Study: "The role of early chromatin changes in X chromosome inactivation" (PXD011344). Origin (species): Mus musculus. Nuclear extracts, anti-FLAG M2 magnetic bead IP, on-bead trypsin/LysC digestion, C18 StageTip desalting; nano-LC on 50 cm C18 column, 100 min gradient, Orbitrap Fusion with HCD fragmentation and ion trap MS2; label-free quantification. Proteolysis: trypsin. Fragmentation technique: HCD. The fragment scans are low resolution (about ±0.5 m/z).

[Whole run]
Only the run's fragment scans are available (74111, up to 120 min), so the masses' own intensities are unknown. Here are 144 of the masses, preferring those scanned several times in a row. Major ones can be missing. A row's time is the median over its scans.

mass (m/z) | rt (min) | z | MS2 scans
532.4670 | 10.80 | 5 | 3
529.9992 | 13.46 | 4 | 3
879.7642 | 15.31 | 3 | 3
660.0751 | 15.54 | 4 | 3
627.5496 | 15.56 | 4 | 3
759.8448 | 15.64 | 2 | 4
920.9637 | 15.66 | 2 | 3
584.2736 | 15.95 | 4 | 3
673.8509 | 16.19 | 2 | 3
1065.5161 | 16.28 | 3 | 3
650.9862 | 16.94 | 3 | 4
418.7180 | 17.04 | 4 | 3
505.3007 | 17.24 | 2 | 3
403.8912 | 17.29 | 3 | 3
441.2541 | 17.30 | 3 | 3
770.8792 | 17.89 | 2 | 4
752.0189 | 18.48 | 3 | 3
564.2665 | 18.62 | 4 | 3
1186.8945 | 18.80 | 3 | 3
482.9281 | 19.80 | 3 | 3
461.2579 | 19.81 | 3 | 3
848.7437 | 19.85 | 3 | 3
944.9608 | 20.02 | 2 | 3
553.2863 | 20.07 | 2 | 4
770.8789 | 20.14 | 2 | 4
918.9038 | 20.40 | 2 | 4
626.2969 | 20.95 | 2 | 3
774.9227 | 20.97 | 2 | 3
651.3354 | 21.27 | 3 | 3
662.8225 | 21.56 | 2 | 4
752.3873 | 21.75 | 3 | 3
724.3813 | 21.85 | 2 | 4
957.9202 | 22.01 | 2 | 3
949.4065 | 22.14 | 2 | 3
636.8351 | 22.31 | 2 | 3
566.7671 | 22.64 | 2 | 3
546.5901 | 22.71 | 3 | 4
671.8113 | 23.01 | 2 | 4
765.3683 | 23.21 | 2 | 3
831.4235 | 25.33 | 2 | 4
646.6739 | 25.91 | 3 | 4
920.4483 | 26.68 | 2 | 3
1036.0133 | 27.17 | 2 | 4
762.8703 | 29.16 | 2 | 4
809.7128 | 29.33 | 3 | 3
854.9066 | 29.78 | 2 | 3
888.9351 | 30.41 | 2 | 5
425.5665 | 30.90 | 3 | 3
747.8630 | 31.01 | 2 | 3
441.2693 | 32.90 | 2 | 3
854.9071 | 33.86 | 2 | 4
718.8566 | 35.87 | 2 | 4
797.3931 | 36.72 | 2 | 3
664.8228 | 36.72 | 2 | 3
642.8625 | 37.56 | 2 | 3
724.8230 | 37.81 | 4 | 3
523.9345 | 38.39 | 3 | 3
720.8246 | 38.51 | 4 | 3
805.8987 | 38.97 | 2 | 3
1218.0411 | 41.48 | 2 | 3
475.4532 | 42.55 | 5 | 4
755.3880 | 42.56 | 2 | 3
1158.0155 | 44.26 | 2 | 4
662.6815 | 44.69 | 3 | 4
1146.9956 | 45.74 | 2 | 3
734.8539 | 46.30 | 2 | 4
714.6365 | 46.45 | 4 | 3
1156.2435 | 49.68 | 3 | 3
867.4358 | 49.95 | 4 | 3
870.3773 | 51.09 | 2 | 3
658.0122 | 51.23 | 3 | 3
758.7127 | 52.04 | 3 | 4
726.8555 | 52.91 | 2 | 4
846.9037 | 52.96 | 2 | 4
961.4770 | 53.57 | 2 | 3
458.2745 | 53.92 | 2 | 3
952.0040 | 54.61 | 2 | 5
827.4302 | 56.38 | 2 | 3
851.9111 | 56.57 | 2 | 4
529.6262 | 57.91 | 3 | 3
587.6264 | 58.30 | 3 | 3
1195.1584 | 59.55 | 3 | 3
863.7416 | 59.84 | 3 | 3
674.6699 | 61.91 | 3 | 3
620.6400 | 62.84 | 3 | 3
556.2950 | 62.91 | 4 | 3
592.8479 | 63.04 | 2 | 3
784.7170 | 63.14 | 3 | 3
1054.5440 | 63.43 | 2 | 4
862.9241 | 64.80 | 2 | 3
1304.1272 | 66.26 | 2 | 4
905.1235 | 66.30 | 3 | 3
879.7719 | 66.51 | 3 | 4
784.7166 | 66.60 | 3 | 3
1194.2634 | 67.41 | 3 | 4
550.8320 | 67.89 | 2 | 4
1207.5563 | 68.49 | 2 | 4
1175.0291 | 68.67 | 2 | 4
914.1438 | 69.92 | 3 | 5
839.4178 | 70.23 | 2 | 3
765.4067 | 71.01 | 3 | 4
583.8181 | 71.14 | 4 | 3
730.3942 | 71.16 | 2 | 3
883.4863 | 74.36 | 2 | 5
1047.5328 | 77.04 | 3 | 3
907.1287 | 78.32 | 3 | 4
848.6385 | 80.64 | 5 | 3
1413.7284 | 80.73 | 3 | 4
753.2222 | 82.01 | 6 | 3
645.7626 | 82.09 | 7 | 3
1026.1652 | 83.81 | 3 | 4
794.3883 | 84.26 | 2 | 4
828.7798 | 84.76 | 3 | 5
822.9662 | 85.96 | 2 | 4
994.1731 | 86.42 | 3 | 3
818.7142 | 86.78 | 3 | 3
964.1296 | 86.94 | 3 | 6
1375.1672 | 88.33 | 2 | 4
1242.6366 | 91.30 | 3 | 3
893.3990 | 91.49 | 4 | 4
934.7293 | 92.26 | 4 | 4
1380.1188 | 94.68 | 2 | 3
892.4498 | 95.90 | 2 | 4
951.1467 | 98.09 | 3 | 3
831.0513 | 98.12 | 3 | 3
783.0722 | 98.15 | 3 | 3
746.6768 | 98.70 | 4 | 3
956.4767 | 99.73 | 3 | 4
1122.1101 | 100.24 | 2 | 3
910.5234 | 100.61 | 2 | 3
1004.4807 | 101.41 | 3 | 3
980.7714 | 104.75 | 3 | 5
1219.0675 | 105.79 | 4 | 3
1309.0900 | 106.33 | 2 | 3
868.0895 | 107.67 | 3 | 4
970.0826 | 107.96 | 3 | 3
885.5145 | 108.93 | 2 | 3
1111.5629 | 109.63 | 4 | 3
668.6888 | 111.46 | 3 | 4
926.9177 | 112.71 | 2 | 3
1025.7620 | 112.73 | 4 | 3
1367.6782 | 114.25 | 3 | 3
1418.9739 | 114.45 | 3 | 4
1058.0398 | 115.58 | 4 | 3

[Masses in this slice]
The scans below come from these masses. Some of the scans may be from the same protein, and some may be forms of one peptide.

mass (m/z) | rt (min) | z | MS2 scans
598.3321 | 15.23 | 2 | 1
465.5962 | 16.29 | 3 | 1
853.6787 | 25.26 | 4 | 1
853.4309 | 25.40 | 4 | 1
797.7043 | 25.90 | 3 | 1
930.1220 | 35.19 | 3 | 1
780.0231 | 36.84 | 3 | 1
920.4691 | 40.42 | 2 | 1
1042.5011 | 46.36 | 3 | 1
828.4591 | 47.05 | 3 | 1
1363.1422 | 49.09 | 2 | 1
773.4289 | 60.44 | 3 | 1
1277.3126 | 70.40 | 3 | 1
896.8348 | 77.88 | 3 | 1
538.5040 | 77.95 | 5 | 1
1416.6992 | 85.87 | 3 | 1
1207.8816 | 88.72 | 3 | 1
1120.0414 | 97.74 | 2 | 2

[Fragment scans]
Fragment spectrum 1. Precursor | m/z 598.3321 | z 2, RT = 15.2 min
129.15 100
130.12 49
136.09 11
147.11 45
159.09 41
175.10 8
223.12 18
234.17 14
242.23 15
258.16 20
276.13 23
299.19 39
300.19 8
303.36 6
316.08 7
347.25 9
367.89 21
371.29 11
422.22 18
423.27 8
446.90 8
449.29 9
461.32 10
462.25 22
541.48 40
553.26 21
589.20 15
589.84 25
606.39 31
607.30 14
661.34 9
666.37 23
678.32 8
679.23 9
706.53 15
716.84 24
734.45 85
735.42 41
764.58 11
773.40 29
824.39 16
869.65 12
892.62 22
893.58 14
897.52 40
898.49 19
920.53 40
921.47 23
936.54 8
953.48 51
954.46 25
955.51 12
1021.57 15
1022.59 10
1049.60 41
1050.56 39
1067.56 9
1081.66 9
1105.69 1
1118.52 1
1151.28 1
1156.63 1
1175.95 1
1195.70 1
First choice: AARPPLQWEK
Certainty: high
From: Pleckstrin homology domain-containing family G member 3 (Plekhg3, Q4VAC9)
Marked peaks:
129.15 100 y1-H2O
130.12 49 ?
136.09 11 ?
147.11 45 y1
159.09 41 imm W
175.10 8 ?
223.12 18 ?
234.17 14 ?
242.23 15 ?
258.16 20 y2-H2O
276.13 23 y2
299.19 39 b3
300.19 8 ?
303.36 6 ?
316.08 7 ?
347.25 9 ?
367.89 21 b7²⁺
371.29 11 ?
422.22 18 ?
423.27 8 ?
446.90 8 ?
449.29 9 y7²⁺
461.32 10 ?
462.25 22 y3
541.48 40 ?
553.26 21 ?
589.20 15 p-H2O²⁺
589.84 25 ?
606.39 31 b6
607.30 14 b6 M+1
661.34 9 ?
666.37 23 ?
678.32 8 ?
679.23 9 ?
706.53 15 ?
716.84 24 ?
734.45 85 b7
735.42 41 b7 M+1
764.58 11 ?
773.40 29 ?
824.39 16 ?
869.65 12 ?
892.62 22 ?
893.58 14 ?
897.52 40 y7
898.49 19 y7 M+1
920.53 40 b8
921.47 23 b8 M+1
936.54 8 ?
953.48 51 ?
954.46 25 ?
955.51 12 ?
1021.57 15 a9
1022.59 10 ?
1049.60 41 b9
1050.56 39 ?
1067.56 9 ?
1081.66 9 ?
1105.69 1 ?
1118.52 1 ?
1151.28 1 ?
1156.63 1 ?
1175.95 1 ?
1195.70 1 ?

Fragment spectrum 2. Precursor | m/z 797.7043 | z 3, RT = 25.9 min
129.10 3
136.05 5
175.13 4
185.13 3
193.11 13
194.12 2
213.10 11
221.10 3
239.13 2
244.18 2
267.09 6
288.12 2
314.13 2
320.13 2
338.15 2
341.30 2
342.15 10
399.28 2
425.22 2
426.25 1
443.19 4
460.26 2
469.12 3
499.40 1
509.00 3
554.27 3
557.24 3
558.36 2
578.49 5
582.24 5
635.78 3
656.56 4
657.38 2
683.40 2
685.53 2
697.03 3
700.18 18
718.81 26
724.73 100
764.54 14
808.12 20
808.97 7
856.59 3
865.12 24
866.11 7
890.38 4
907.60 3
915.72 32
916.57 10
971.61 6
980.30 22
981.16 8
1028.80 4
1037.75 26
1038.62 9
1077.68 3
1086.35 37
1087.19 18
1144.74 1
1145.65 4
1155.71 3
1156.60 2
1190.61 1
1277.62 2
First choice: GYPDETNSESRPPQQSCVLQR
Certainty: high
From: Nuclear speckle splicing regulatory protein 1 (Nsrp1, Q5NCR9)
Marked peaks:
129.10 3 ?
136.05 5 imm Y
175.13 4 y1
185.13 3 ?
193.11 13 a2
194.12 2 ?
213.10 11 ?
221.10 3 b2
239.13 2 ?
244.18 2 ?
267.09 6 ?
288.12 2 ?
314.13 2 ?
320.13 2 ?
338.15 2 ?
341.30 2 ?
342.15 10 ?
399.28 2 ?
425.22 2 ?
426.25 1 ?
443.19 4 ?
460.26 2 ?
469.12 3 ?
499.40 1 ?
509.00 3 ?
554.27 3 ?
557.24 3 ?
558.36 2 ?
578.49 5 y10²⁺
582.24 5 ?
635.78 3 ?
656.56 4 y11²⁺
657.38 2 ?
683.40 2 ?
685.53 2 ?
697.03 3 ?
700.18 18 y12²⁺
718.81 26 ?
724.73 100 y19³⁺
764.54 14 y13²⁺
808.12 20 y14²⁺
808.97 7 ?
856.59 3 ?
865.12 24 y15²⁺
866.11 7 ?
890.38 4 ?
907.60 3 ?
915.72 32 y16²⁺
916.57 10 ?
971.61 6 ?
980.30 22 y17²⁺
981.16 8 ?
1028.80 4 ?
1037.75 26 y18²⁺
1038.62 9 ?
1077.68 3 ?
1086.35 37 y19²⁺
1087.19 18 ?
1144.74 1 ?
1145.65 4 ?
1155.71 3 y10
1156.60 2 y10 M+1
1190.61 1 ?
1277.62 2 ?

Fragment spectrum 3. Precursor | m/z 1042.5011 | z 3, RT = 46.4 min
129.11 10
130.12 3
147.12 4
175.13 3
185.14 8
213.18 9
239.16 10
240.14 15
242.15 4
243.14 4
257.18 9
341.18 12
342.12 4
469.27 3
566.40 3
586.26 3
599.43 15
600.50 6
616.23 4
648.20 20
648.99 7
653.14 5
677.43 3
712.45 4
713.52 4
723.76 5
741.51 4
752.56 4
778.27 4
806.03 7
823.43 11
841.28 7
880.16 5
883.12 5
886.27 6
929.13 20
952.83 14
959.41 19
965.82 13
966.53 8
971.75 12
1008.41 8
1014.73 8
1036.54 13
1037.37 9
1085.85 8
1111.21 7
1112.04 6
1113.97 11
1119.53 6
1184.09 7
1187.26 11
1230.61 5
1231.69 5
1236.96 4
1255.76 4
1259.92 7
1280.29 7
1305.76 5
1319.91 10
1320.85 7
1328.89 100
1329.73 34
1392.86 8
First choice: VLQKPSVFGSDSDDDETSVSESLQ[+0.9840]REAAK
Certainty: medium
From: Nuclear speckle splicing regulatory protein 1 (Nsrp1, Q5NCR9), if the peptide is right
Marked peaks:
129.11 10 y1-H2O
130.12 3 ?
147.12 4 y1
175.13 3 ?
185.14 8 a2
213.18 9 b2
239.16 10 ?
240.14 15 ?
242.15 4 ?
243.14 4 ?
257.18 9 ?
341.18 12 b3
342.12 4 ?
469.27 3 b4
566.40 3 b5
586.26 3 ?
599.43 15 ?
600.50 6 ?
616.23 4 ?
648.20 20 ?
648.99 7 ?
653.14 5 ?
677.43 3 ?
712.45 4 ?
713.52 4 ?
723.76 5 ?
741.51 4 ?
752.56 4 b7
778.27 4 ?
806.03 7 ?
823.43 11 ?
841.28 7 ?
880.16 5 ?
883.12 5 ?
886.27 6 ?
929.13 20 y26³⁺
952.83 14 ?
959.41 19 ?
965.82 13 ?
966.53 8 ?
971.75 12 y27³⁺
1008.41 8 ?
1014.73 8 ?
1036.54 13 p-H2O³⁺
1037.37 9 ?
1085.85 8 ?
1111.21 7 ?
1112.04 6 ?
1113.97 11 y21²⁺
1119.53 6 y10
1184.09 7 ?
1187.26 11 y22²⁺
1230.61 5 ?
1231.69 5 ?
1236.96 4 y23²⁺
1255.76 4 ?
1259.92 7 ?
1280.29 7 ?
1305.76 5 y12
1319.91 10 ?
1320.85 7 ?
1328.89 100 y25²⁺
1329.73 34 ?
1392.86 8 ?

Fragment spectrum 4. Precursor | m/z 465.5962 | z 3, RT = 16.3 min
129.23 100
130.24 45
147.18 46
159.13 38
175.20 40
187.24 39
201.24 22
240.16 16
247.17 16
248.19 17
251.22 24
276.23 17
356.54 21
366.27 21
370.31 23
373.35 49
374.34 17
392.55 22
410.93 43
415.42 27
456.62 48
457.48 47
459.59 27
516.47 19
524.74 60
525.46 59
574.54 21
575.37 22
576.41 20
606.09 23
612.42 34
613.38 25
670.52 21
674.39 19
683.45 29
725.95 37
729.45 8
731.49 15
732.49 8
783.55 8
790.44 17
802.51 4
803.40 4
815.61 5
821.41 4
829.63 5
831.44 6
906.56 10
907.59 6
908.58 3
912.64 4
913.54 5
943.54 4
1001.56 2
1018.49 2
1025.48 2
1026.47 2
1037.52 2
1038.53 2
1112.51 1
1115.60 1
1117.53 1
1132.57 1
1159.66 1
First choice: RAAALEAHLDVTK
Certainty: high
From: Nuclear speckle splicing regulatory protein 1 (Nsrp1, Q5NCR9)
Marked peaks:
129.23 100 a1 or y1-H2O
130.24 45 ?
147.18 46 y1
159.13 38 ?
175.20 40 ?
187.24 39 ?
201.24 22 ?
240.16 16 ?
247.17 16 ?
248.19 17 y2
251.22 24 ?
276.23 17 ?
356.54 21 ?
366.27 21 y10³⁺
370.31 23 b4
373.35 49 ?
374.34 17 ?
392.55 22 y7²⁺
410.93 43 b8²⁺
415.42 27 ?
456.62 48 y8²⁺
457.48 47 ?
459.59 27 ?
516.47 19 ?
524.74 60 b10²⁺
525.46 59 ?
574.54 21 b11²⁺
575.37 22 y5
576.41 20 ?
606.09 23 ?
612.42 34 b6
613.38 25 ?
670.52 21 ?
674.39 19 ?
683.45 29 b7
725.95 37 ?
729.45 8 ?
731.49 15 ?
732.49 8 ?
783.55 8 y7
790.44 17 ?
802.51 4 b8-H2O
803.40 4 b8-NH3
815.61 5 ?
821.41 4 ?
829.63 5 ?
831.44 6 ?
906.56 10 ?
907.59 6 ?
908.58 3 ?
912.64 4 y8
913.54 5 ?
943.54 4 ?
1001.56 2 ?
1018.49 2 ?
1025.48 2 ?
1026.47 2 ?
1037.52 2 ?
1038.53 2 ?
1112.51 1 ?
1115.60 1 ?
1117.53 1 ?
1132.57 1 ?
1159.66 1 ?

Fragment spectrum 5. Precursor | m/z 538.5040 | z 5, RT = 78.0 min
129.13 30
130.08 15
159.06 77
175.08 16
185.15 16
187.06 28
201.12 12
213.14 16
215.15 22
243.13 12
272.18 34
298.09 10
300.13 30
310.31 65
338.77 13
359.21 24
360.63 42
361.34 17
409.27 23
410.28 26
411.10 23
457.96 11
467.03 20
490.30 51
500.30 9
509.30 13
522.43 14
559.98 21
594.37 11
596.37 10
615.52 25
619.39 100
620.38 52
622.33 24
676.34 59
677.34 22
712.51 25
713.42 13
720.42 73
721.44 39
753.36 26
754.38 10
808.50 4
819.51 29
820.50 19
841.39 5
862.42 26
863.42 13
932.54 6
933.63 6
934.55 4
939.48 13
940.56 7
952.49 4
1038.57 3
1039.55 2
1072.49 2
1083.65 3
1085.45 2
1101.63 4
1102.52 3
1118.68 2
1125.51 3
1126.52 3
First choice: ELKELVKELSSSVQGELVTPLHPR
Certainty: high
From: Pleckstrin homology domain-containing family G member 3 (Plekhg3, Q4VAC9)
Marked peaks:
129.13 30 ?
130.08 15 ?
159.06 77 ?
175.08 16 y1
185.15 16 ?
187.06 28 ?
201.12 12 ?
213.14 16 ?
215.15 22 a2
243.13 12 b2
272.18 34 y2
298.09 10 ?
300.13 30 ?
310.31 65 y5²⁺
338.77 13 ?
359.21 24 ?
360.63 42 y6²⁺
361.34 17 ?
409.27 23 y3
410.28 26 y7²⁺
411.10 23 ?
457.96 11 ?
467.03 20 y8²⁺
490.30 51 ?
500.30 9 b4
509.30 13 ?
522.43 14 y4
559.98 21 y10²⁺
594.37 11 ?
596.37 10 b5-NH3
615.52 25 ?
619.39 100 y5
620.38 52 y5 M+1
622.33 24 ?
676.34 59 ?
677.34 22 ?
712.51 25 b6
713.42 13 b6 M+1
720.42 73 y6
721.44 39 y6 M+1
753.36 26 ?
754.38 10 ?
808.50 4 ?
819.51 29 y7
820.50 19 y7 M+1
841.39 5 ?
862.42 26 ?
863.42 13 ?
932.54 6 y8
933.63 6 ?
934.55 4 ?
939.48 13 ?
940.56 7 ?
952.49 4 b8-NH3
1038.57 3 y19²⁺
1039.55 2 ?
1072.49 2 ?
1083.65 3 ?
1085.45 2 ?
1101.63 4 y10-NH3
1102.52 3 y10-NH3 M+1
1118.68 2 y10
1125.51 3 ?
1126.52 3 ?

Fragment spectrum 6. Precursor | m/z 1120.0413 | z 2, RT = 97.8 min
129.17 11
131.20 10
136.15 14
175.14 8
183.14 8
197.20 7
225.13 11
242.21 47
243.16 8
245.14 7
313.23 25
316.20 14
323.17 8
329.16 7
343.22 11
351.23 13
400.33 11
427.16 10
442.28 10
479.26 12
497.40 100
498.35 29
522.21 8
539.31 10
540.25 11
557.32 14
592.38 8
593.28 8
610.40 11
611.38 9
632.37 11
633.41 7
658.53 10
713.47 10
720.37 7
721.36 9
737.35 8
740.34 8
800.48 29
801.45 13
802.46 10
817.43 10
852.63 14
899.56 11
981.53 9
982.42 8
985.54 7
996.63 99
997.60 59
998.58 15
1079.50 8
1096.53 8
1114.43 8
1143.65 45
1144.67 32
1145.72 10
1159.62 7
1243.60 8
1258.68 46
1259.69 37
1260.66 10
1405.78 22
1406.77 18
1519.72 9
First choice: LQAEDYNFDFPVSCLPGPVK
Certainty: high
From: Sphingomyelin phosphodiesterase 4 (Smpd4, Q6ZPR5)
Marked peaks:
129.17 11 y1-H2O
131.20 10 ?
136.15 14 imm Y
175.14 8 ?
183.14 8 ?
197.20 7 ?
225.13 11 b2-NH3
242.21 47 b2
243.16 8 ?
245.14 7 ?
313.23 25 b3
316.20 14 ?
323.17 8 ?
329.16 7 ?
343.22 11 y3
351.23 13 ?
400.33 11 y4
427.16 10 ?
442.28 10 b4
479.26 12 y5-H2O
497.40 100 y5
498.35 29 y5 M+1
522.21 8 ?
539.31 10 b5-H2O
540.25 11 b5-NH3
557.32 14 b5
592.38 8 y6-H2O
593.28 8 ?
610.40 11 y6
611.38 9 ?
632.37 11 ?
633.41 7 ?
658.53 10 ?
713.47 10 y7
720.37 7 b6
721.36 9 ?
737.35 8 ?
740.34 8 ?
800.48 29 y8
801.45 13 y8 M+1
802.46 10 ?
817.43 10 b7-NH3
852.63 14 ?
899.56 11 y9
981.53 9 b8
982.42 8 ?
985.54 7 ?
996.63 99 y10
997.60 59 y10 M+1
998.58 15 ?
1079.50 8 b9-NH3
1096.53 8 b9
1114.43 8 ?
1143.65 45 y11
1144.67 32 y11 M+1
1145.72 10 ?
1159.62 7 ?
1243.60 8 b10
1258.68 46 y12
1259.69 37 y12 M+1
1260.66 10 ?
1405.78 22 y13
1406.77 18 y13 M+1
1519.72 9 y14

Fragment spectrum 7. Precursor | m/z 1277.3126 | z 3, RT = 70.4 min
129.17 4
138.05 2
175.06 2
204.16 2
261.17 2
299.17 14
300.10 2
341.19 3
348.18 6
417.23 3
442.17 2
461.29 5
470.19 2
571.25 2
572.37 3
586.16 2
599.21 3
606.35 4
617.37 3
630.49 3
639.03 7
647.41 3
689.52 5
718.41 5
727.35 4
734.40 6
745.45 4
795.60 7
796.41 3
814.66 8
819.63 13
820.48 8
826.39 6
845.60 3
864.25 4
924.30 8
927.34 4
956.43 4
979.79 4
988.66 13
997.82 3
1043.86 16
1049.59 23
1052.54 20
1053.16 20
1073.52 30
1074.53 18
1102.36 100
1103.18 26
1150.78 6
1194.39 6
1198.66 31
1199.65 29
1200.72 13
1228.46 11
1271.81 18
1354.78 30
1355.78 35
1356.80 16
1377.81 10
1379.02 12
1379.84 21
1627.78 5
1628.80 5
Compared with scan 1, this peptide measures about 2634.27 Da heavier. The peaks in common include that scan's b3, b6, b7 and b9.
First choice: AARPPLQWEKVTPDQEEQVPSISGLPEEAGELSGGK
Certainty: high
From: Pleckstrin homology domain-containing family G member 3 (Plekhg3, Q4VAC9)
Marked peaks:
129.17 4 y1-H2O
138.05 2 ?
175.06 2 ?
204.16 2 y2
261.17 2 y3
299.17 14 b3
300.10 2 ?
341.19 3 ?
348.18 6 y4
417.23 3 ?
442.17 2 ?
461.29 5 y5
470.19 2 ?
571.25 2 ?
572.37 3 y6-H2O
586.16 2 ?
599.21 3 ?
606.35 4 b6
617.37 3 ?
630.49 3 ?
639.03 7 b11²⁺
647.41 3 y7
689.52 5 b12²⁺
718.41 5 y8
727.35 4 ?
734.40 6 b7
745.45 4 ?
795.60 7 b14²⁺
796.41 3 ?
814.66 8 y17²⁺
819.63 13 ?
820.48 8 ?
826.39 6 ?
845.60 3 ?
864.25 4 y18²⁺
924.30 8 ?
927.34 4 ?
956.43 4 ?
979.79 4 ?
988.66 13 b17²⁺
997.82 3 ?
1043.86 16 ?
1049.59 23 b9
1052.54 20 b18²⁺
1053.16 20 ?
1073.52 30 y11
1074.53 18 y11 M+1
1102.36 100 b19²⁺
1103.18 26 ?
1150.78 6 b20²⁺
1194.39 6 b21²⁺
1198.66 31 ?
1199.65 29 ?
1200.72 13 ?
1228.46 11 ?
1271.81 18 ?
1354.78 30 ?
1355.78 35 ?
1356.80 16 ?
1377.81 10 b12
1379.02 12 b25²⁺
1379.84 21 ?
1627.78 5 y17
1628.80 5 y17 M+1

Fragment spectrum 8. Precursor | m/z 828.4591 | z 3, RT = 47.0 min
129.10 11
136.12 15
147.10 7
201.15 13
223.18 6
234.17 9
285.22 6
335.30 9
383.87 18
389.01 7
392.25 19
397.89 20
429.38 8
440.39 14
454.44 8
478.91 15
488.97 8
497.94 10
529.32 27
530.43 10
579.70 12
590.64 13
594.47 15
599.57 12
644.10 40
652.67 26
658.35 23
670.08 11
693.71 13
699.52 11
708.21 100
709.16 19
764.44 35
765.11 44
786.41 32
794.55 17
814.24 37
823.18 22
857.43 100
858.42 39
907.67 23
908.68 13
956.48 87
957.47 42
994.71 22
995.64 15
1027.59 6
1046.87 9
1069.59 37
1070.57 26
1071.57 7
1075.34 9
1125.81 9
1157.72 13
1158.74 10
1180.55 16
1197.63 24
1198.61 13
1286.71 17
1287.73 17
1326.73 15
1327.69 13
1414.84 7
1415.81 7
First choice: RKPVLSLLSYEQLVAQEHGTSK
Certainty: high
From: Pleckstrin homology domain-containing family G member 3 (Plekhg3, Q4VAC9)
Marked peaks:
129.10 11 a1 or y1-H2O
136.12 15 imm Y
147.10 7 y1
201.15 13 ?
223.18 6 ?
234.17 9 y2
285.22 6 b2
335.30 9 y3
383.87 18 ?
389.01 7 ?
392.25 19 y4
397.89 20 b7²⁺
429.38 8 y8²⁺
440.39 14 ?
454.44 8 b8²⁺
478.91 15 y9²⁺
488.97 8 ?
497.94 10 b9²⁺
529.32 27 y5
530.43 10 y5 M+1
579.70 12 b10²⁺
590.64 13 ?
594.47 15 b5
599.57 12 y11²⁺
644.10 40 b11²⁺
652.67 26 b17³⁺
658.35 23 y6
670.08 11 ?
693.71 13 ?
699.52 11 ?
708.21 100 b12²⁺
709.16 19 ?
764.44 35 b13²⁺
765.11 44 ?
786.41 32 y7
794.55 17 b7
814.24 37 b14²⁺
823.18 22 ?
857.43 100 y8
858.42 39 y8 M+1
907.67 23 b8
908.68 13 b8 M+1
956.48 87 y9
957.47 42 y9 M+1
994.71 22 b9
995.64 15 b9 M+1
1027.59 6 ?
1046.87 9 b18²⁺
1069.59 37 y10
1070.57 26 y10 M+1
1071.57 7 ?
1075.34 9 b19²⁺
1125.81 9 b20²⁺
1157.72 13 b10
1158.74 10 b10 M+1
1180.55 16 ?
1197.63 24 y11
1198.61 13 y11 M+1
1286.71 17 b11
1287.73 17 b11 M+1
1326.73 15 y12
1327.69 13 y12 M+1
1414.84 7 b12
1415.81 7 b12 M+1

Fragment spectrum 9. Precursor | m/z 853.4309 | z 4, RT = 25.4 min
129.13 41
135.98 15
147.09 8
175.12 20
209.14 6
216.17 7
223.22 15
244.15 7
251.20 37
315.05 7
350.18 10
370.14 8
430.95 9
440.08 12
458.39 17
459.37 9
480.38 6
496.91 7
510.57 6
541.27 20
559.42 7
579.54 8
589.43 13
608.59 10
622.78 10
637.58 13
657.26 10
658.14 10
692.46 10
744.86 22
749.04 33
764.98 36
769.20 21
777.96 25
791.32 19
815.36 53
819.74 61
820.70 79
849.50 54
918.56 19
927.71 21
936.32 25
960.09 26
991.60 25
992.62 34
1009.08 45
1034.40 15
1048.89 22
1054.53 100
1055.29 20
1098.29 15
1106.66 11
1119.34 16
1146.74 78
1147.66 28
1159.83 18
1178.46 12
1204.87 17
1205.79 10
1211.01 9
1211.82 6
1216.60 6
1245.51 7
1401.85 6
First choice: HLHAFANSLKPDQASPSAHSHATSPLEEFKR
Certainty: high
From: Sphingomyelin phosphodiesterase 4 (Smpd4, Q6ZPR5)
Marked peaks:
129.13 41 ?
135.98 15 ?
147.09 8 ?
175.12 20 y1
209.14 6 ?
216.17 7 ?
223.22 15 a2
244.15 7 ?
251.20 37 b2
315.05 7 ?
350.18 10 ?
370.14 8 b3-H2O
430.95 9 ?
440.08 12 b8²⁺
458.39 17 ?
459.37 9 ?
480.38 6 ?
496.91 7 ?
510.57 6 ?
541.27 20 ?
559.42 7 ?
579.54 8 y4
589.43 13 y10²⁺
608.59 10 ?
622.78 10 ?
637.58 13 ?
657.26 10 ?
658.14 10 y11²⁺
692.46 10 ?
744.86 22 ?
749.04 33 ?
764.98 36 y21³⁺
769.20 21 b22³⁺
777.96 25 ?
791.32 19 b7
815.36 53 ?
819.74 61 ?
820.70 79 ?
849.50 54 ?
918.56 19 y7
927.71 21 ?
936.32 25 ?
960.09 26 ?
991.60 25 b9
992.62 34 ?
1009.08 45 ?
1034.40 15 ?
1048.89 22 ?
1054.53 100 y29³⁺
1055.29 20 ?
1098.29 15 y20²⁺
1106.66 11 y9
1119.34 16 ?
1146.74 78 y21²⁺
1147.66 28 ?
1159.83 18 ?
1178.46 12 ?
1204.87 17 ?
1205.79 10 ?
1211.01 9 y22²⁺
1211.82 6 ?
1216.60 6 b11
1245.51 7 ?
1401.85 6 y12

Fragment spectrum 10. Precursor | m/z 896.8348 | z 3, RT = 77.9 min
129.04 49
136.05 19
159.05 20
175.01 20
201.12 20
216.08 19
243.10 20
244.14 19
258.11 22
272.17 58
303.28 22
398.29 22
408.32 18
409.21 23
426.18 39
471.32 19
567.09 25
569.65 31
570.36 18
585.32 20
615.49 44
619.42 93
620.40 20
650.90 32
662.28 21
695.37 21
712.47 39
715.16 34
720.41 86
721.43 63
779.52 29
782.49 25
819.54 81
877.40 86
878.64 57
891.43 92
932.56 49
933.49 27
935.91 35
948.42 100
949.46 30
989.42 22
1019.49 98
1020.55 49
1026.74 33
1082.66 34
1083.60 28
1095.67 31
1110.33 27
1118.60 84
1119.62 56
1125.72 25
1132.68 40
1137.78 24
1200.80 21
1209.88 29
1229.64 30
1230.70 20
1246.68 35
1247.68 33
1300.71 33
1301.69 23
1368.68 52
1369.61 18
The same neutral mass as scan 5, in a different charge state and at about the same time. Shared peaks include that scan's y1, y2, y3, y5, y6, y7, y8 and y10.
First choice: ELKELVKELSSSVQGELVTPLHPR
Certainty: high
From: Pleckstrin homology domain-containing family G member 3 (Plekhg3, Q4VAC9)
Marked peaks:
129.04 49 ?
136.05 19 ?
159.05 20 ?
175.01 20 y1
201.12 20 ?
216.08 19 ?
243.10 20 b2
244.14 19 ?
258.11 22 ?
272.17 58 y2
303.28 22 ?
398.29 22 ?
408.32 18 ?
409.21 23 y3
426.18 39 ?
471.32 19 ?
567.09 25 ?
569.65 31 ?
570.36 18 ?
585.32 20 b10²⁺ or a5
615.49 44 ?
619.42 93 y5
620.40 20 y5 M+1
650.90 32 ?
662.28 21 ?
695.37 21 b6-NH3
712.47 39 b6
715.16 34 ?
720.41 86 y6
721.43 63 ?
779.52 29 ?
782.49 25 ?
819.54 81 y7
877.40 86 ?
878.64 57 ?
891.43 92 ?
932.56 49 y8
933.49 27 y8 M+1
935.91 35 b17²⁺
948.42 100 ?
949.46 30 ?
989.42 22 y18²⁺
1019.49 98 ?
1020.55 49 ?
1026.74 33 b19-H2O²⁺
1082.66 34 b9
1083.60 28 b9 M+1
1095.67 31 ?
1110.33 27 ?
1118.60 84 y10
1119.62 56 y10 M+1
1125.72 25 ?
1132.68 40 ?
1137.78 24 ?
1200.80 21 ?
1209.88 29 ?
1229.64 30 y11-NH3
1230.70 20 y11-NH3 M+1
1246.68 35 y11
1247.68 33 y11 M+1
1300.71 33 ?
1301.69 23 ?
1368.68 52 ?
1369.61 18 ?

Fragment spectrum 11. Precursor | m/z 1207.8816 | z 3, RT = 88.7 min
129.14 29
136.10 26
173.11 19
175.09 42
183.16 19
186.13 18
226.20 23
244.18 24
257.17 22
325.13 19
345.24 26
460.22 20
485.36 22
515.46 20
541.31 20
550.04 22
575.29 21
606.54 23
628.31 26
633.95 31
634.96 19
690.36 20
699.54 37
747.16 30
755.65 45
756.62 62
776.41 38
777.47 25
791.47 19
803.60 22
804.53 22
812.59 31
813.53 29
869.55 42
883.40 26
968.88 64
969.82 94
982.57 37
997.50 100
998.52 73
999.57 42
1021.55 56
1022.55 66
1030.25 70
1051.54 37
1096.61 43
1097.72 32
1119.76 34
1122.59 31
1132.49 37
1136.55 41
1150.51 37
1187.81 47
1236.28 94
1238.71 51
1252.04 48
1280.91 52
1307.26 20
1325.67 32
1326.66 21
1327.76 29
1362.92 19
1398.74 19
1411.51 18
First choice: GGAVAADGRIEPGDMLLQVNDMNFENMSNDDAVR
Certainty: fairly high
From: Segment polarity protein dishevelled homolog DVL-2 (Dvl2, Q60838)
Marked peaks:
129.14 29 ?
136.10 26 ?
173.11 19 y3²⁺
175.09 42 y1
183.16 19 ?
186.13 18 b3
226.20 23 ?
244.18 24 ?
257.17 22 y2-NH3 or a4
325.13 19 ?
345.24 26 y3
460.22 20 y4
485.36 22 ?
515.46 20 ?
541.31 20 ?
550.04 22 ?
575.29 21 y5
606.54 23 ?
628.31 26 ?
633.95 31 b14²⁺
634.96 19 ?
690.36 20 ?
699.54 37 b15²⁺
747.16 30 ?
755.65 45 ?
756.62 62 ?
776.41 38 y7
777.47 25 y7 M+1
791.47 19 ?
803.60 22 b17-H2O²⁺
804.53 22 ?
812.59 31 b17²⁺
813.53 29 ?
869.55 42 ?
883.40 26 ?
968.88 64 ?
969.82 94 ?
982.57 37 ?
997.50 100 b11
998.52 73 b11 M+1
999.57 42 ?
1021.55 56 y9
1022.55 66 ?
1030.25 70 ?
1051.54 37 ?
1096.61 43 ?
1097.72 32 ?
1119.76 34 ?
1122.59 31 ?
1132.49 37 ?
1136.55 41 ?
1150.51 37 y10
1187.81 47 ?
1236.28 94 y21²⁺
1238.71 51 ?
1252.04 48 ?
1280.91 52 ?
1307.26 20 ?
1325.67 32 ?
1326.66 21 ?
1327.76 29 ?
1362.92 19 ?
1398.74 19 ?
1411.51 18 y12

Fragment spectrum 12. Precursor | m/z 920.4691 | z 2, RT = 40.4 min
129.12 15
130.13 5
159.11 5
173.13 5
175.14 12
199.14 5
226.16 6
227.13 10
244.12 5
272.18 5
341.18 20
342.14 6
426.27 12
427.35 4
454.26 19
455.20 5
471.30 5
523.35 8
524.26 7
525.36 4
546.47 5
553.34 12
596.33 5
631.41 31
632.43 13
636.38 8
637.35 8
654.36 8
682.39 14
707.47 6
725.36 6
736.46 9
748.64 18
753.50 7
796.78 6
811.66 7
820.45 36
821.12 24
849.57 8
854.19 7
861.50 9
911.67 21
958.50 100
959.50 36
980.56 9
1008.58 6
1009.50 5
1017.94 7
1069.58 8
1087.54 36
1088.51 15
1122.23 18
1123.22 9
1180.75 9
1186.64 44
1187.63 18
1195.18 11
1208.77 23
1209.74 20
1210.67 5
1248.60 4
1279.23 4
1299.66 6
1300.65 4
First choice: SLPENIVEPPMSGKADR
Certainty: high
From: Pleckstrin homology domain-containing family G member 3 (Plekhg3, Q4VAC9)
Marked peaks:
129.12 15 ?
130.13 5 ?
159.11 5 ?
173.13 5 a2
175.14 12 y1
199.14 5 ?
226.16 6 ?
227.13 10 ?
244.12 5 ?
272.18 5 y2-H2O
341.18 20 ?
342.14 6 ?
426.27 12 ?
427.35 4 ?
454.26 19 ?
455.20 5 ?
471.30 5 y4-H2O
523.35 8 b5-H2O
524.26 7 ?
525.36 4 ?
546.47 5 y5
553.34 12 ?
596.33 5 ?
631.41 31 ?
632.43 13 ?
636.38 8 b6-H2O
637.35 8 ?
654.36 8 b6
682.39 14 ?
707.47 6 y13²⁺
725.36 6 a7
736.46 9 b7-NH3
748.64 18 ?
753.50 7 b7
796.78 6 ?
811.66 7 ?
820.45 36 y15²⁺
821.12 24 ?
849.57 8 ?
854.19 7 ?
861.50 9 y8
911.67 21 p-H2O²⁺
958.50 100 y9
959.50 36 y9 M+1
980.56 9 ?
1008.58 6 ?
1009.50 5 ?
1017.94 7 ?
1069.58 8 y10-H2O
1087.54 36 y10
1088.51 15 y10 M+1
1122.23 18 ?
1123.22 9 ?
1180.75 9 ?
1186.64 44 y11
1187.63 18 y11 M+1
1195.18 11 ?
1208.77 23 ?
1209.74 20 ?
1210.67 5 ?
1248.60 4 ?
1279.23 4 ?
1299.66 6 y12
1300.65 4 y12 M+1

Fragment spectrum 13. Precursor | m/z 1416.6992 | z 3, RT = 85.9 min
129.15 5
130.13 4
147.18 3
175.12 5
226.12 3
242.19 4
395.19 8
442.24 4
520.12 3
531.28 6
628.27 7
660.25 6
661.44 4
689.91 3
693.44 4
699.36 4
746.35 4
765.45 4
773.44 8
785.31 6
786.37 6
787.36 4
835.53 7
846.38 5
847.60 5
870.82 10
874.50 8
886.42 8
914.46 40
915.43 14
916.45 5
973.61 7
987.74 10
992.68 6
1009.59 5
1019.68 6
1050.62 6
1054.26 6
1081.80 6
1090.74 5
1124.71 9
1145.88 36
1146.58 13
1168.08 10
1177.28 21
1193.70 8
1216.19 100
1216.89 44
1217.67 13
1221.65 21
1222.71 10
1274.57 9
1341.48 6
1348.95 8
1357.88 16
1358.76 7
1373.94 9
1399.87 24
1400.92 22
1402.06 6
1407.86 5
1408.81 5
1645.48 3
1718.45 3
First choice: RLGDGEASQPPLPESPPQSQLNGGDALYVTADLTLENNQR
Certainty: fairly high
From: Pleckstrin homology domain-containing family G member 3 (Plekhg3, Q4VAC9)
Marked peaks:
129.15 5 a1
130.13 4 ?
147.18 3 ?
175.12 5 y1
226.12 3 ?
242.19 4 a2
395.19 8 ?
442.24 4 b4
520.12 3 ?
531.28 6 y4
628.27 7 b6
660.25 6 y5
661.44 4 ?
689.91 3 ?
693.44 4 ?
699.36 4 b7
746.35 4 ?
765.45 4 ?
773.44 8 y6
785.31 6 ?
786.37 6 ?
787.36 4 ?
835.53 7 ?
846.38 5 ?
847.60 5 ?
870.82 10 ?
874.50 8 y7
886.42 8 ?
914.46 40 b9
915.43 14 b9 M+1
916.45 5 ?
973.61 7 ?
987.74 10 y8
992.68 6 ?
1009.59 5 ?
1019.68 6 ?
1050.62 6 ?
1054.26 6 ?
1081.80 6 ?
1090.74 5 ?
1124.71 9 ?
1145.88 36 ?
1146.58 13 ?
1168.08 10 ?
1177.28 21 ?
1193.70 8 a12
1216.19 100 ?
1216.89 44 ?
1217.67 13 ?
1221.65 21 b12
1222.71 10 b12 M+1
1274.57 9 y11
1341.48 6 ?
1348.95 8 ?
1357.88 16 y25²⁺
1358.76 7 ?
1373.94 9 y12
1399.87 24 ?
1400.92 22 ?
1402.06 6 ?
1407.86 5 ?
1408.81 5 ?
1645.48 3 ?
1718.45 3 ?

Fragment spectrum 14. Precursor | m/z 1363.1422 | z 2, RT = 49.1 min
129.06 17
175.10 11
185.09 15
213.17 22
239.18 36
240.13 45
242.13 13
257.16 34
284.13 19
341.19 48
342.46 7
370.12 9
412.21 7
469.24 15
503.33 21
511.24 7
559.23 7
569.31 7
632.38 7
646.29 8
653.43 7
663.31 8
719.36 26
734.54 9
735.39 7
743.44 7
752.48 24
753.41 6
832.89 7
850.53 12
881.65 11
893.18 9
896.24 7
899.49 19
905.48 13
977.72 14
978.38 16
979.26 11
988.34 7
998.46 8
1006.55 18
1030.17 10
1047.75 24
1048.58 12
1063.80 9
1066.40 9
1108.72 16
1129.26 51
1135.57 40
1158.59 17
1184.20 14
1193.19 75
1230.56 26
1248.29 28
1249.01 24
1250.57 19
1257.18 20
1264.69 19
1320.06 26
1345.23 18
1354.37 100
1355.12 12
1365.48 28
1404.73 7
First choice: VLQKPSVFGSDSDDDETSVSESLQR
Certainty: high
From: Nuclear speckle splicing regulatory protein 1 (Nsrp1, Q5NCR9)
Marked peaks:
129.06 17 ?
175.10 11 y1
185.09 15 a2
213.17 22 b2
239.18 36 ?
240.13 45 ?
242.13 13 ?
257.16 34 ?
284.13 19 ?
341.19 48 b3
342.46 7 ?
370.12 9 ?
412.21 7 ?
469.24 15 b4
503.33 21 y4
511.24 7 ?
559.23 7 ?
569.31 7 ?
632.38 7 y5
646.29 8 ?
653.43 7 b6
663.31 8 ?
719.36 26 y6
734.54 9 b7-H2O
735.39 7 ?
743.44 7 ?
752.48 24 b7
753.41 6 b7 M+1
832.89 7 y15-H2O²⁺
850.53 12 ?
881.65 11 b8-H2O
893.18 9 ?
896.24 7 ?
899.49 19 b8
905.48 13 y8
977.72 14 ?
978.38 16 y18-H2O²⁺
979.26 11 ?
988.34 7 ?
998.46 8 ?
1006.55 18 y9
1030.17 10 ?
1047.75 24 ?
1048.58 12 ?
1063.80 9 ?
1066.40 9 ?
1108.72 16 ?
1129.26 51 y21²⁺
1135.57 40 y10
1158.59 17 b11
1184.20 14 y22-H2O²⁺
1193.19 75 y22²⁺
1230.56 26 ?
1248.29 28 ?
1249.01 24 ?
1250.57 19 y11
1257.18 20 y23²⁺
1264.69 19 ?
1320.06 26 ?
1345.23 18 ?
1354.37 100 p-H2O²⁺
1355.12 12 ?
1365.48 28 y12
1404.73 7 ?

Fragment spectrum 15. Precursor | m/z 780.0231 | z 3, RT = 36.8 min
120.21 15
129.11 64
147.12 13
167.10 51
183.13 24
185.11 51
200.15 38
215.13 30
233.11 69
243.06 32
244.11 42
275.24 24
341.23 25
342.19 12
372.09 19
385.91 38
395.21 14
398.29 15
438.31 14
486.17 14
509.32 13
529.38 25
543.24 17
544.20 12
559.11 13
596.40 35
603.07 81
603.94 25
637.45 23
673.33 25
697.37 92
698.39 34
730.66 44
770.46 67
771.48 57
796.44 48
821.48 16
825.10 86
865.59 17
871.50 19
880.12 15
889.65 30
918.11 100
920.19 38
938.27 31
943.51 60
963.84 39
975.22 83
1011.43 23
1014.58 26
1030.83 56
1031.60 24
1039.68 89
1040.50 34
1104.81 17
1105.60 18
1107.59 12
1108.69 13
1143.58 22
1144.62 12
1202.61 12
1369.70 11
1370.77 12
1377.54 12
First choice: EMENGEFDDKEAFVTSAYKK
Certainty: high
From: Nuclear speckle splicing regulatory protein 1 (Nsrp1, Q5NCR9)
Marked peaks:
120.21 15 imm F
129.11 64 y1-H2O
147.12 13 y1
167.10 51 ?
183.13 24 ?
185.11 51 ?
200.15 38 ?
215.13 30 ?
233.11 69 a2
243.06 32 b2-H2O
244.11 42 ?
275.24 24 y2
341.23 25 ?
342.19 12 ?
372.09 19 b3-H2O
385.91 38 ?
395.21 14 ?
398.29 15 ?
438.31 14 y3
486.17 14 b4-H2O
509.32 13 y4
529.38 25 ?
543.24 17 b5-H2O
544.20 12 ?
559.11 13 ?
596.40 35 y5
603.07 81 ?
603.94 25 ?
637.45 23 ?
673.33 25 b6-NH3
697.37 92 y6
698.39 34 ?
730.66 44 ?
770.46 67 ?
771.48 57 ?
796.44 48 y7
821.48 16 b14²⁺
825.10 86 y14²⁺
865.59 17 ?
871.50 19 ?
880.12 15 ?
889.65 30 y15²⁺
918.11 100 y16²⁺
920.19 38 ?
938.27 31 ?
943.51 60 y8
963.84 39 ?
975.22 83 y17²⁺
1011.43 23 ?
1014.58 26 y9
1030.83 56 ?
1031.60 24 ?
1039.68 89 y18²⁺
1040.50 34 ?
1104.81 17 y19²⁺
1105.60 18 ?
1107.59 12 ?
1108.69 13 ?
1143.58 22 y10
1144.62 12 y10 M+1
1202.61 12 ?
1369.70 11 y12-NH3
1370.77 12 ?
1377.54 12 b12-H2O

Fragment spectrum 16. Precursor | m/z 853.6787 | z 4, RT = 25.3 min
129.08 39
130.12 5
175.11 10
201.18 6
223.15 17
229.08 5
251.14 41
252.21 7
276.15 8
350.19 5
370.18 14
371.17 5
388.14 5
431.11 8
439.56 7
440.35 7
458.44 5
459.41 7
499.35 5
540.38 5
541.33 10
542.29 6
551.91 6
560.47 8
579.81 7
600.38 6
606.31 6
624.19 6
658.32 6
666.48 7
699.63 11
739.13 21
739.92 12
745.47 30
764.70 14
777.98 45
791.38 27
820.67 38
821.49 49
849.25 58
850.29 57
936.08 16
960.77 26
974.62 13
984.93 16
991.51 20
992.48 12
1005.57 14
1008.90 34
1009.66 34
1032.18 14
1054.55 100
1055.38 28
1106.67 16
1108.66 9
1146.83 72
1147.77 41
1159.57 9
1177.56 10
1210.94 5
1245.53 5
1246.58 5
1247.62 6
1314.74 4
First choice: HLHAFANSLKPDQASPSAHSHATSPLEEFKR picked at isotope +1
Certainty: medium
Competing matches: HLHAFANSLKPDQ[+0.9840]ASPSAHSHATSPLEEFKR - very low
A deamidated peptide is hard to tell from a heavier isotope of the unmodified one.
From: Sphingomyelin phosphodiesterase 4 (Smpd4, Q6ZPR5)
Marked peaks under the best match:
129.08 39 ?
130.12 5 ?
175.11 10 y1
201.18 6 ?
223.15 17 a2
229.08 5 ?
251.14 41 b2
252.21 7 ?
276.15 8 ?
350.19 5 ?
370.18 14 b3-H2O
371.17 5 b3-H2O M+1
388.14 5 b3
431.11 8 ?
439.56 7 ?
440.35 7 ?
458.44 5 ?
459.41 7 b4
499.35 5 ?
540.38 5 ?
541.33 10 ?
542.29 6 ?
551.91 6 ?
560.47 8 ?
579.81 7 ?
600.38 6 ?
606.31 6 b5
624.19 6 ?
658.32 6 ?
666.48 7 b12²⁺
699.63 11 ?
739.13 21 ?
739.92 12 ?
745.47 30 b21³⁺
764.70 14 y21³⁺
777.98 45 ?
791.38 27 b7
820.67 38 ?
821.49 49 y6
849.25 58 ?
850.29 57 ?
936.08 16 y26³⁺
960.77 26 ?
974.62 13 ?
984.93 16 y27³⁺
991.51 20 b9
992.48 12 b9 M+1
1005.57 14 y8
1008.90 34 y28³⁺
1009.66 34 ?
1032.18 14 ?
1054.55 100 y29³⁺
1055.38 28 ?
1106.67 16 y9
1108.66 9 b21-H2O²⁺
1146.83 72 y21²⁺
1147.77 41 ?
1159.57 9 y10-H2O
1177.56 10 y10
1210.94 5 ?
1245.53 5 ?
1246.58 5 ?
1247.62 6 ?
1314.74 4 ?

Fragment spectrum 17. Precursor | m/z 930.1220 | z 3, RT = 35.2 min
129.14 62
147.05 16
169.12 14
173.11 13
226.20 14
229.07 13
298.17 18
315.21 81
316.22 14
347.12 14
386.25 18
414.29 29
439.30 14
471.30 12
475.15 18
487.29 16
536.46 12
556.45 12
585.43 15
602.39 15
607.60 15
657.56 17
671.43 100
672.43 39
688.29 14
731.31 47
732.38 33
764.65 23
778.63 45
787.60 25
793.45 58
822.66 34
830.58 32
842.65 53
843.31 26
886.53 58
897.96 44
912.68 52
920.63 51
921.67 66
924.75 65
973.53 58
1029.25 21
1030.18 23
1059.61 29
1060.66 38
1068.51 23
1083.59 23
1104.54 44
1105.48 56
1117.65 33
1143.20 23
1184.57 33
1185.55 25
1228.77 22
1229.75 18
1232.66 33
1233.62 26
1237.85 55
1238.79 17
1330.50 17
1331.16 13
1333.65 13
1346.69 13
First choice: KWSAEEPKEEVELQMSSQPSTAPAK picked at isotope +1
Certainty: medium
Competing matches: KWSAEEPKEEVELQ[+0.9840]MSSQPSTAPAK - very low
A deamidated peptide is hard to tell from a heavier isotope of the unmodified one.
From: Developmental pluripotency-associated protein 4 (Dppa4, Q8CCG4)
Marked peaks under the best match:
129.14 62 y1-H2O
147.05 16 y1
169.12 14 ?
173.11 13 ?
226.20 14 ?
229.07 13 ?
298.17 18 b2-NH3 or y3-NH3
315.21 81 y3 or b2
316.22 14 ?
347.12 14 ?
386.25 18 y4
414.29 29 ?
439.30 14 ?
471.30 12 ?
475.15 18 ?
487.29 16 y5
536.46 12 ?
556.45 12 ?
585.43 15 ?
602.39 15 b5
607.60 15 ?
657.56 17 b11²⁺
671.43 100 y7
672.43 39 y7 M+1
688.29 14 ?
731.31 47 b6
732.38 33 ?
764.65 23 ?
778.63 45 b13²⁺
787.60 25 y15²⁺
793.45 58 ?
822.66 34 ?
830.58 32 ?
842.65 53 b14²⁺
843.31 26 ?
886.53 58 y9
897.96 44 ?
912.68 52 ?
920.63 51 ?
921.67 66 ?
924.75 65 ?
973.53 58 y10
1029.25 21 y19²⁺
1030.18 23 ?
1059.61 29 ?
1060.66 38 ?
1068.51 23 b9-NH3
1083.59 23 ?
1104.54 44 y11
1105.48 56 ?
1117.65 33 ?
1143.20 23 ?
1184.57 33 ?
1185.55 25 ?
1228.77 22 ?
1229.75 18 ?
1232.66 33 y12
1233.62 26 y12 M+1
1237.85 55 ?
1238.79 17 ?
1330.50 17 y24²⁺
1331.16 13 ?
1333.65 13 ?
1346.69 13 ?

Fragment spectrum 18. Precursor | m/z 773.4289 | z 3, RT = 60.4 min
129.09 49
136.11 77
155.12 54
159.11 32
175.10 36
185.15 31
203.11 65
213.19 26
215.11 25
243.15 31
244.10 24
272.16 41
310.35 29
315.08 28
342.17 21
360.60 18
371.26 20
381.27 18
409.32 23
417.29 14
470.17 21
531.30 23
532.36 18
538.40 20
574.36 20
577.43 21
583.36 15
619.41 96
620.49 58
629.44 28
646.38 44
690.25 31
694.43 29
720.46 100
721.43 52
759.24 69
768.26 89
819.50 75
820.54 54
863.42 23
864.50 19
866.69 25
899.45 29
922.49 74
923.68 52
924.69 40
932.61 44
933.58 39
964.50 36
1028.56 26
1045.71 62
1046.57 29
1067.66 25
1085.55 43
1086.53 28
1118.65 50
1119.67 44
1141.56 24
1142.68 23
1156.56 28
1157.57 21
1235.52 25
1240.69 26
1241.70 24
Against scan 10, this peptide measures about 370.22 Da lighter. Shared peaks include that scan's y1, y2, y3, y5, y6, y7, y8 and y10. Shifted by that mass: scan 10's b6 to 342.17 (b3 here).
First choice: ELVKELSSSVQGELVTPLHPR
Certainty: high
From: Pleckstrin homology domain-containing family G member 3 (Plekhg3, Q4VAC9)
Marked peaks:
129.09 49 ?
136.11 77 ?
155.12 54 ?
159.11 32 ?
175.10 36 y1
185.15 31 ?
203.11 65 ?
213.19 26 ?
215.11 25 a2
243.15 31 b2
244.10 24 ?
272.16 41 y2
310.35 29 y5²⁺
315.08 28 ?
342.17 21 b3
360.60 18 ?
371.26 20 ?
381.27 18 ?
409.32 23 y3
417.29 14 ?
470.17 21 b4
531.30 23 y9²⁺
532.36 18 ?
538.40 20 ?
574.36 20 y16³⁺
577.43 21 ?
583.36 15 ?
619.41 96 y5
620.49 58 ?
629.44 28 b12²⁺
646.38 44 ?
690.25 31 ?
694.43 29 ?
720.46 100 y6
721.43 52 y6 M+1
759.24 69 ?
768.26 89 ?
819.50 75 y7
820.54 54 ?
863.42 23 ?
864.50 19 ?
866.69 25 ?
899.45 29 b17²⁺
922.49 74 ?
923.68 52 ?
924.69 40 ?
932.61 44 y8
933.58 39 ?
964.50 36 ?
1028.56 26 ?
1045.71 62 ?
1046.57 29 ?
1067.66 25 ?
1085.55 43 ?
1086.53 28 ?
1118.65 50 y10
1119.67 44 y10 M+1
1141.56 24 ?
1142.68 23 ?
1156.56 28 ?
1157.57 21 ?
1235.52 25 ?
1240.69 26 b12-NH3
1241.70 24 b12-NH3 M+1

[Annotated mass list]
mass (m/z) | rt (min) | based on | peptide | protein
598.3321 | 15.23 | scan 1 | AARPPLQWEK | Plekhg3
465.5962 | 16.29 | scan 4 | RAAALEAHLDVTK | Nsrp1
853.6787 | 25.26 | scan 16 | HLHAFANSLKPDQASPSAHSHATSPLEEFKR picked at isotope +1 (uncertain) | Smpd4
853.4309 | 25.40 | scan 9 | HLHAFANSLKPDQASPSAHSHATSPLEEFKR | Smpd4
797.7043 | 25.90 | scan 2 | GYPDETNSESRPPQQSCVLQR | Nsrp1
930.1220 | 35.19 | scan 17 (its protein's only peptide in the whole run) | KWSAEEPKEEVELQMSSQPSTAPAK picked at isotope +1 (uncertain) | Dppa4 (rests on one peptide)
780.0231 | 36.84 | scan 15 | EMENGEFDDKEAFVTSAYKK | Nsrp1
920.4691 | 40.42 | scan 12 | SLPENIVEPPMSGKADR | Plekhg3
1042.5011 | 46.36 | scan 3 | VLQKPSVFGSDSDDDETSVSESLQ[+0.9840]REAAK (uncertain) | Nsrp1, if the peptide is right
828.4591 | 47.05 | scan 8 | RKPVLSLLSYEQLVAQEHGTSK | Plekhg3
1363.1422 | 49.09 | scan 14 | VLQKPSVFGSDSDDDETSVSESLQR | Nsrp1
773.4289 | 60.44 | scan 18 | ELVKELSSSVQGELVTPLHPR | Plekhg3
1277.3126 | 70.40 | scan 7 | AARPPLQWEKVTPDQEEQVPSISGLPEEAGELSGGK | Plekhg3
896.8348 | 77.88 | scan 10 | ELKELVKELSSSVQGELVTPLHPR | Plekhg3
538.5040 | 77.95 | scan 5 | ELKELVKELSSSVQGELVTPLHPR | Plekhg3
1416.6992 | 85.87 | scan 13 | RLGDGEASQPPLPESPPQSQLNGGDALYVTADLTLENNQR | Plekhg3
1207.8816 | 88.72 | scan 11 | GGAVAADGRIEPGDMLLQVNDMNFENMSNDDAVR | Dvl2
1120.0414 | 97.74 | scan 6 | LQAEDYNFDFPVSCLPGPVK | Smpd4

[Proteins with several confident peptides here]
- Scans 1, 5, 7, 8, 10, 12, 13 and 18: 7 peptides of Pleckstrin homology domain-containing family G member 3 (Plekhg3, Q4VAC9). These scans cover residues 1003-1026, 1062-1097, 1100-1121, 1201-1217 and 1226-1265 of its 1341 residues.
- Scans 2, 4, 14 and 15: 4 peptides of Nuclear speckle splicing regulatory protein 1 (Nsrp1, Q5NCR9). These scans cover residues 22-46, 130-149, 163-175 and 215-235 of its 542 residues. Scan 3 may belong here too.
- Scans 6, 9 and 16: 2 peptides of Sphingomyelin phosphodiesterase 4 (Smpd4, Q6ZPR5). These scans cover residues 100-119 and 335-365 of its 823 residues.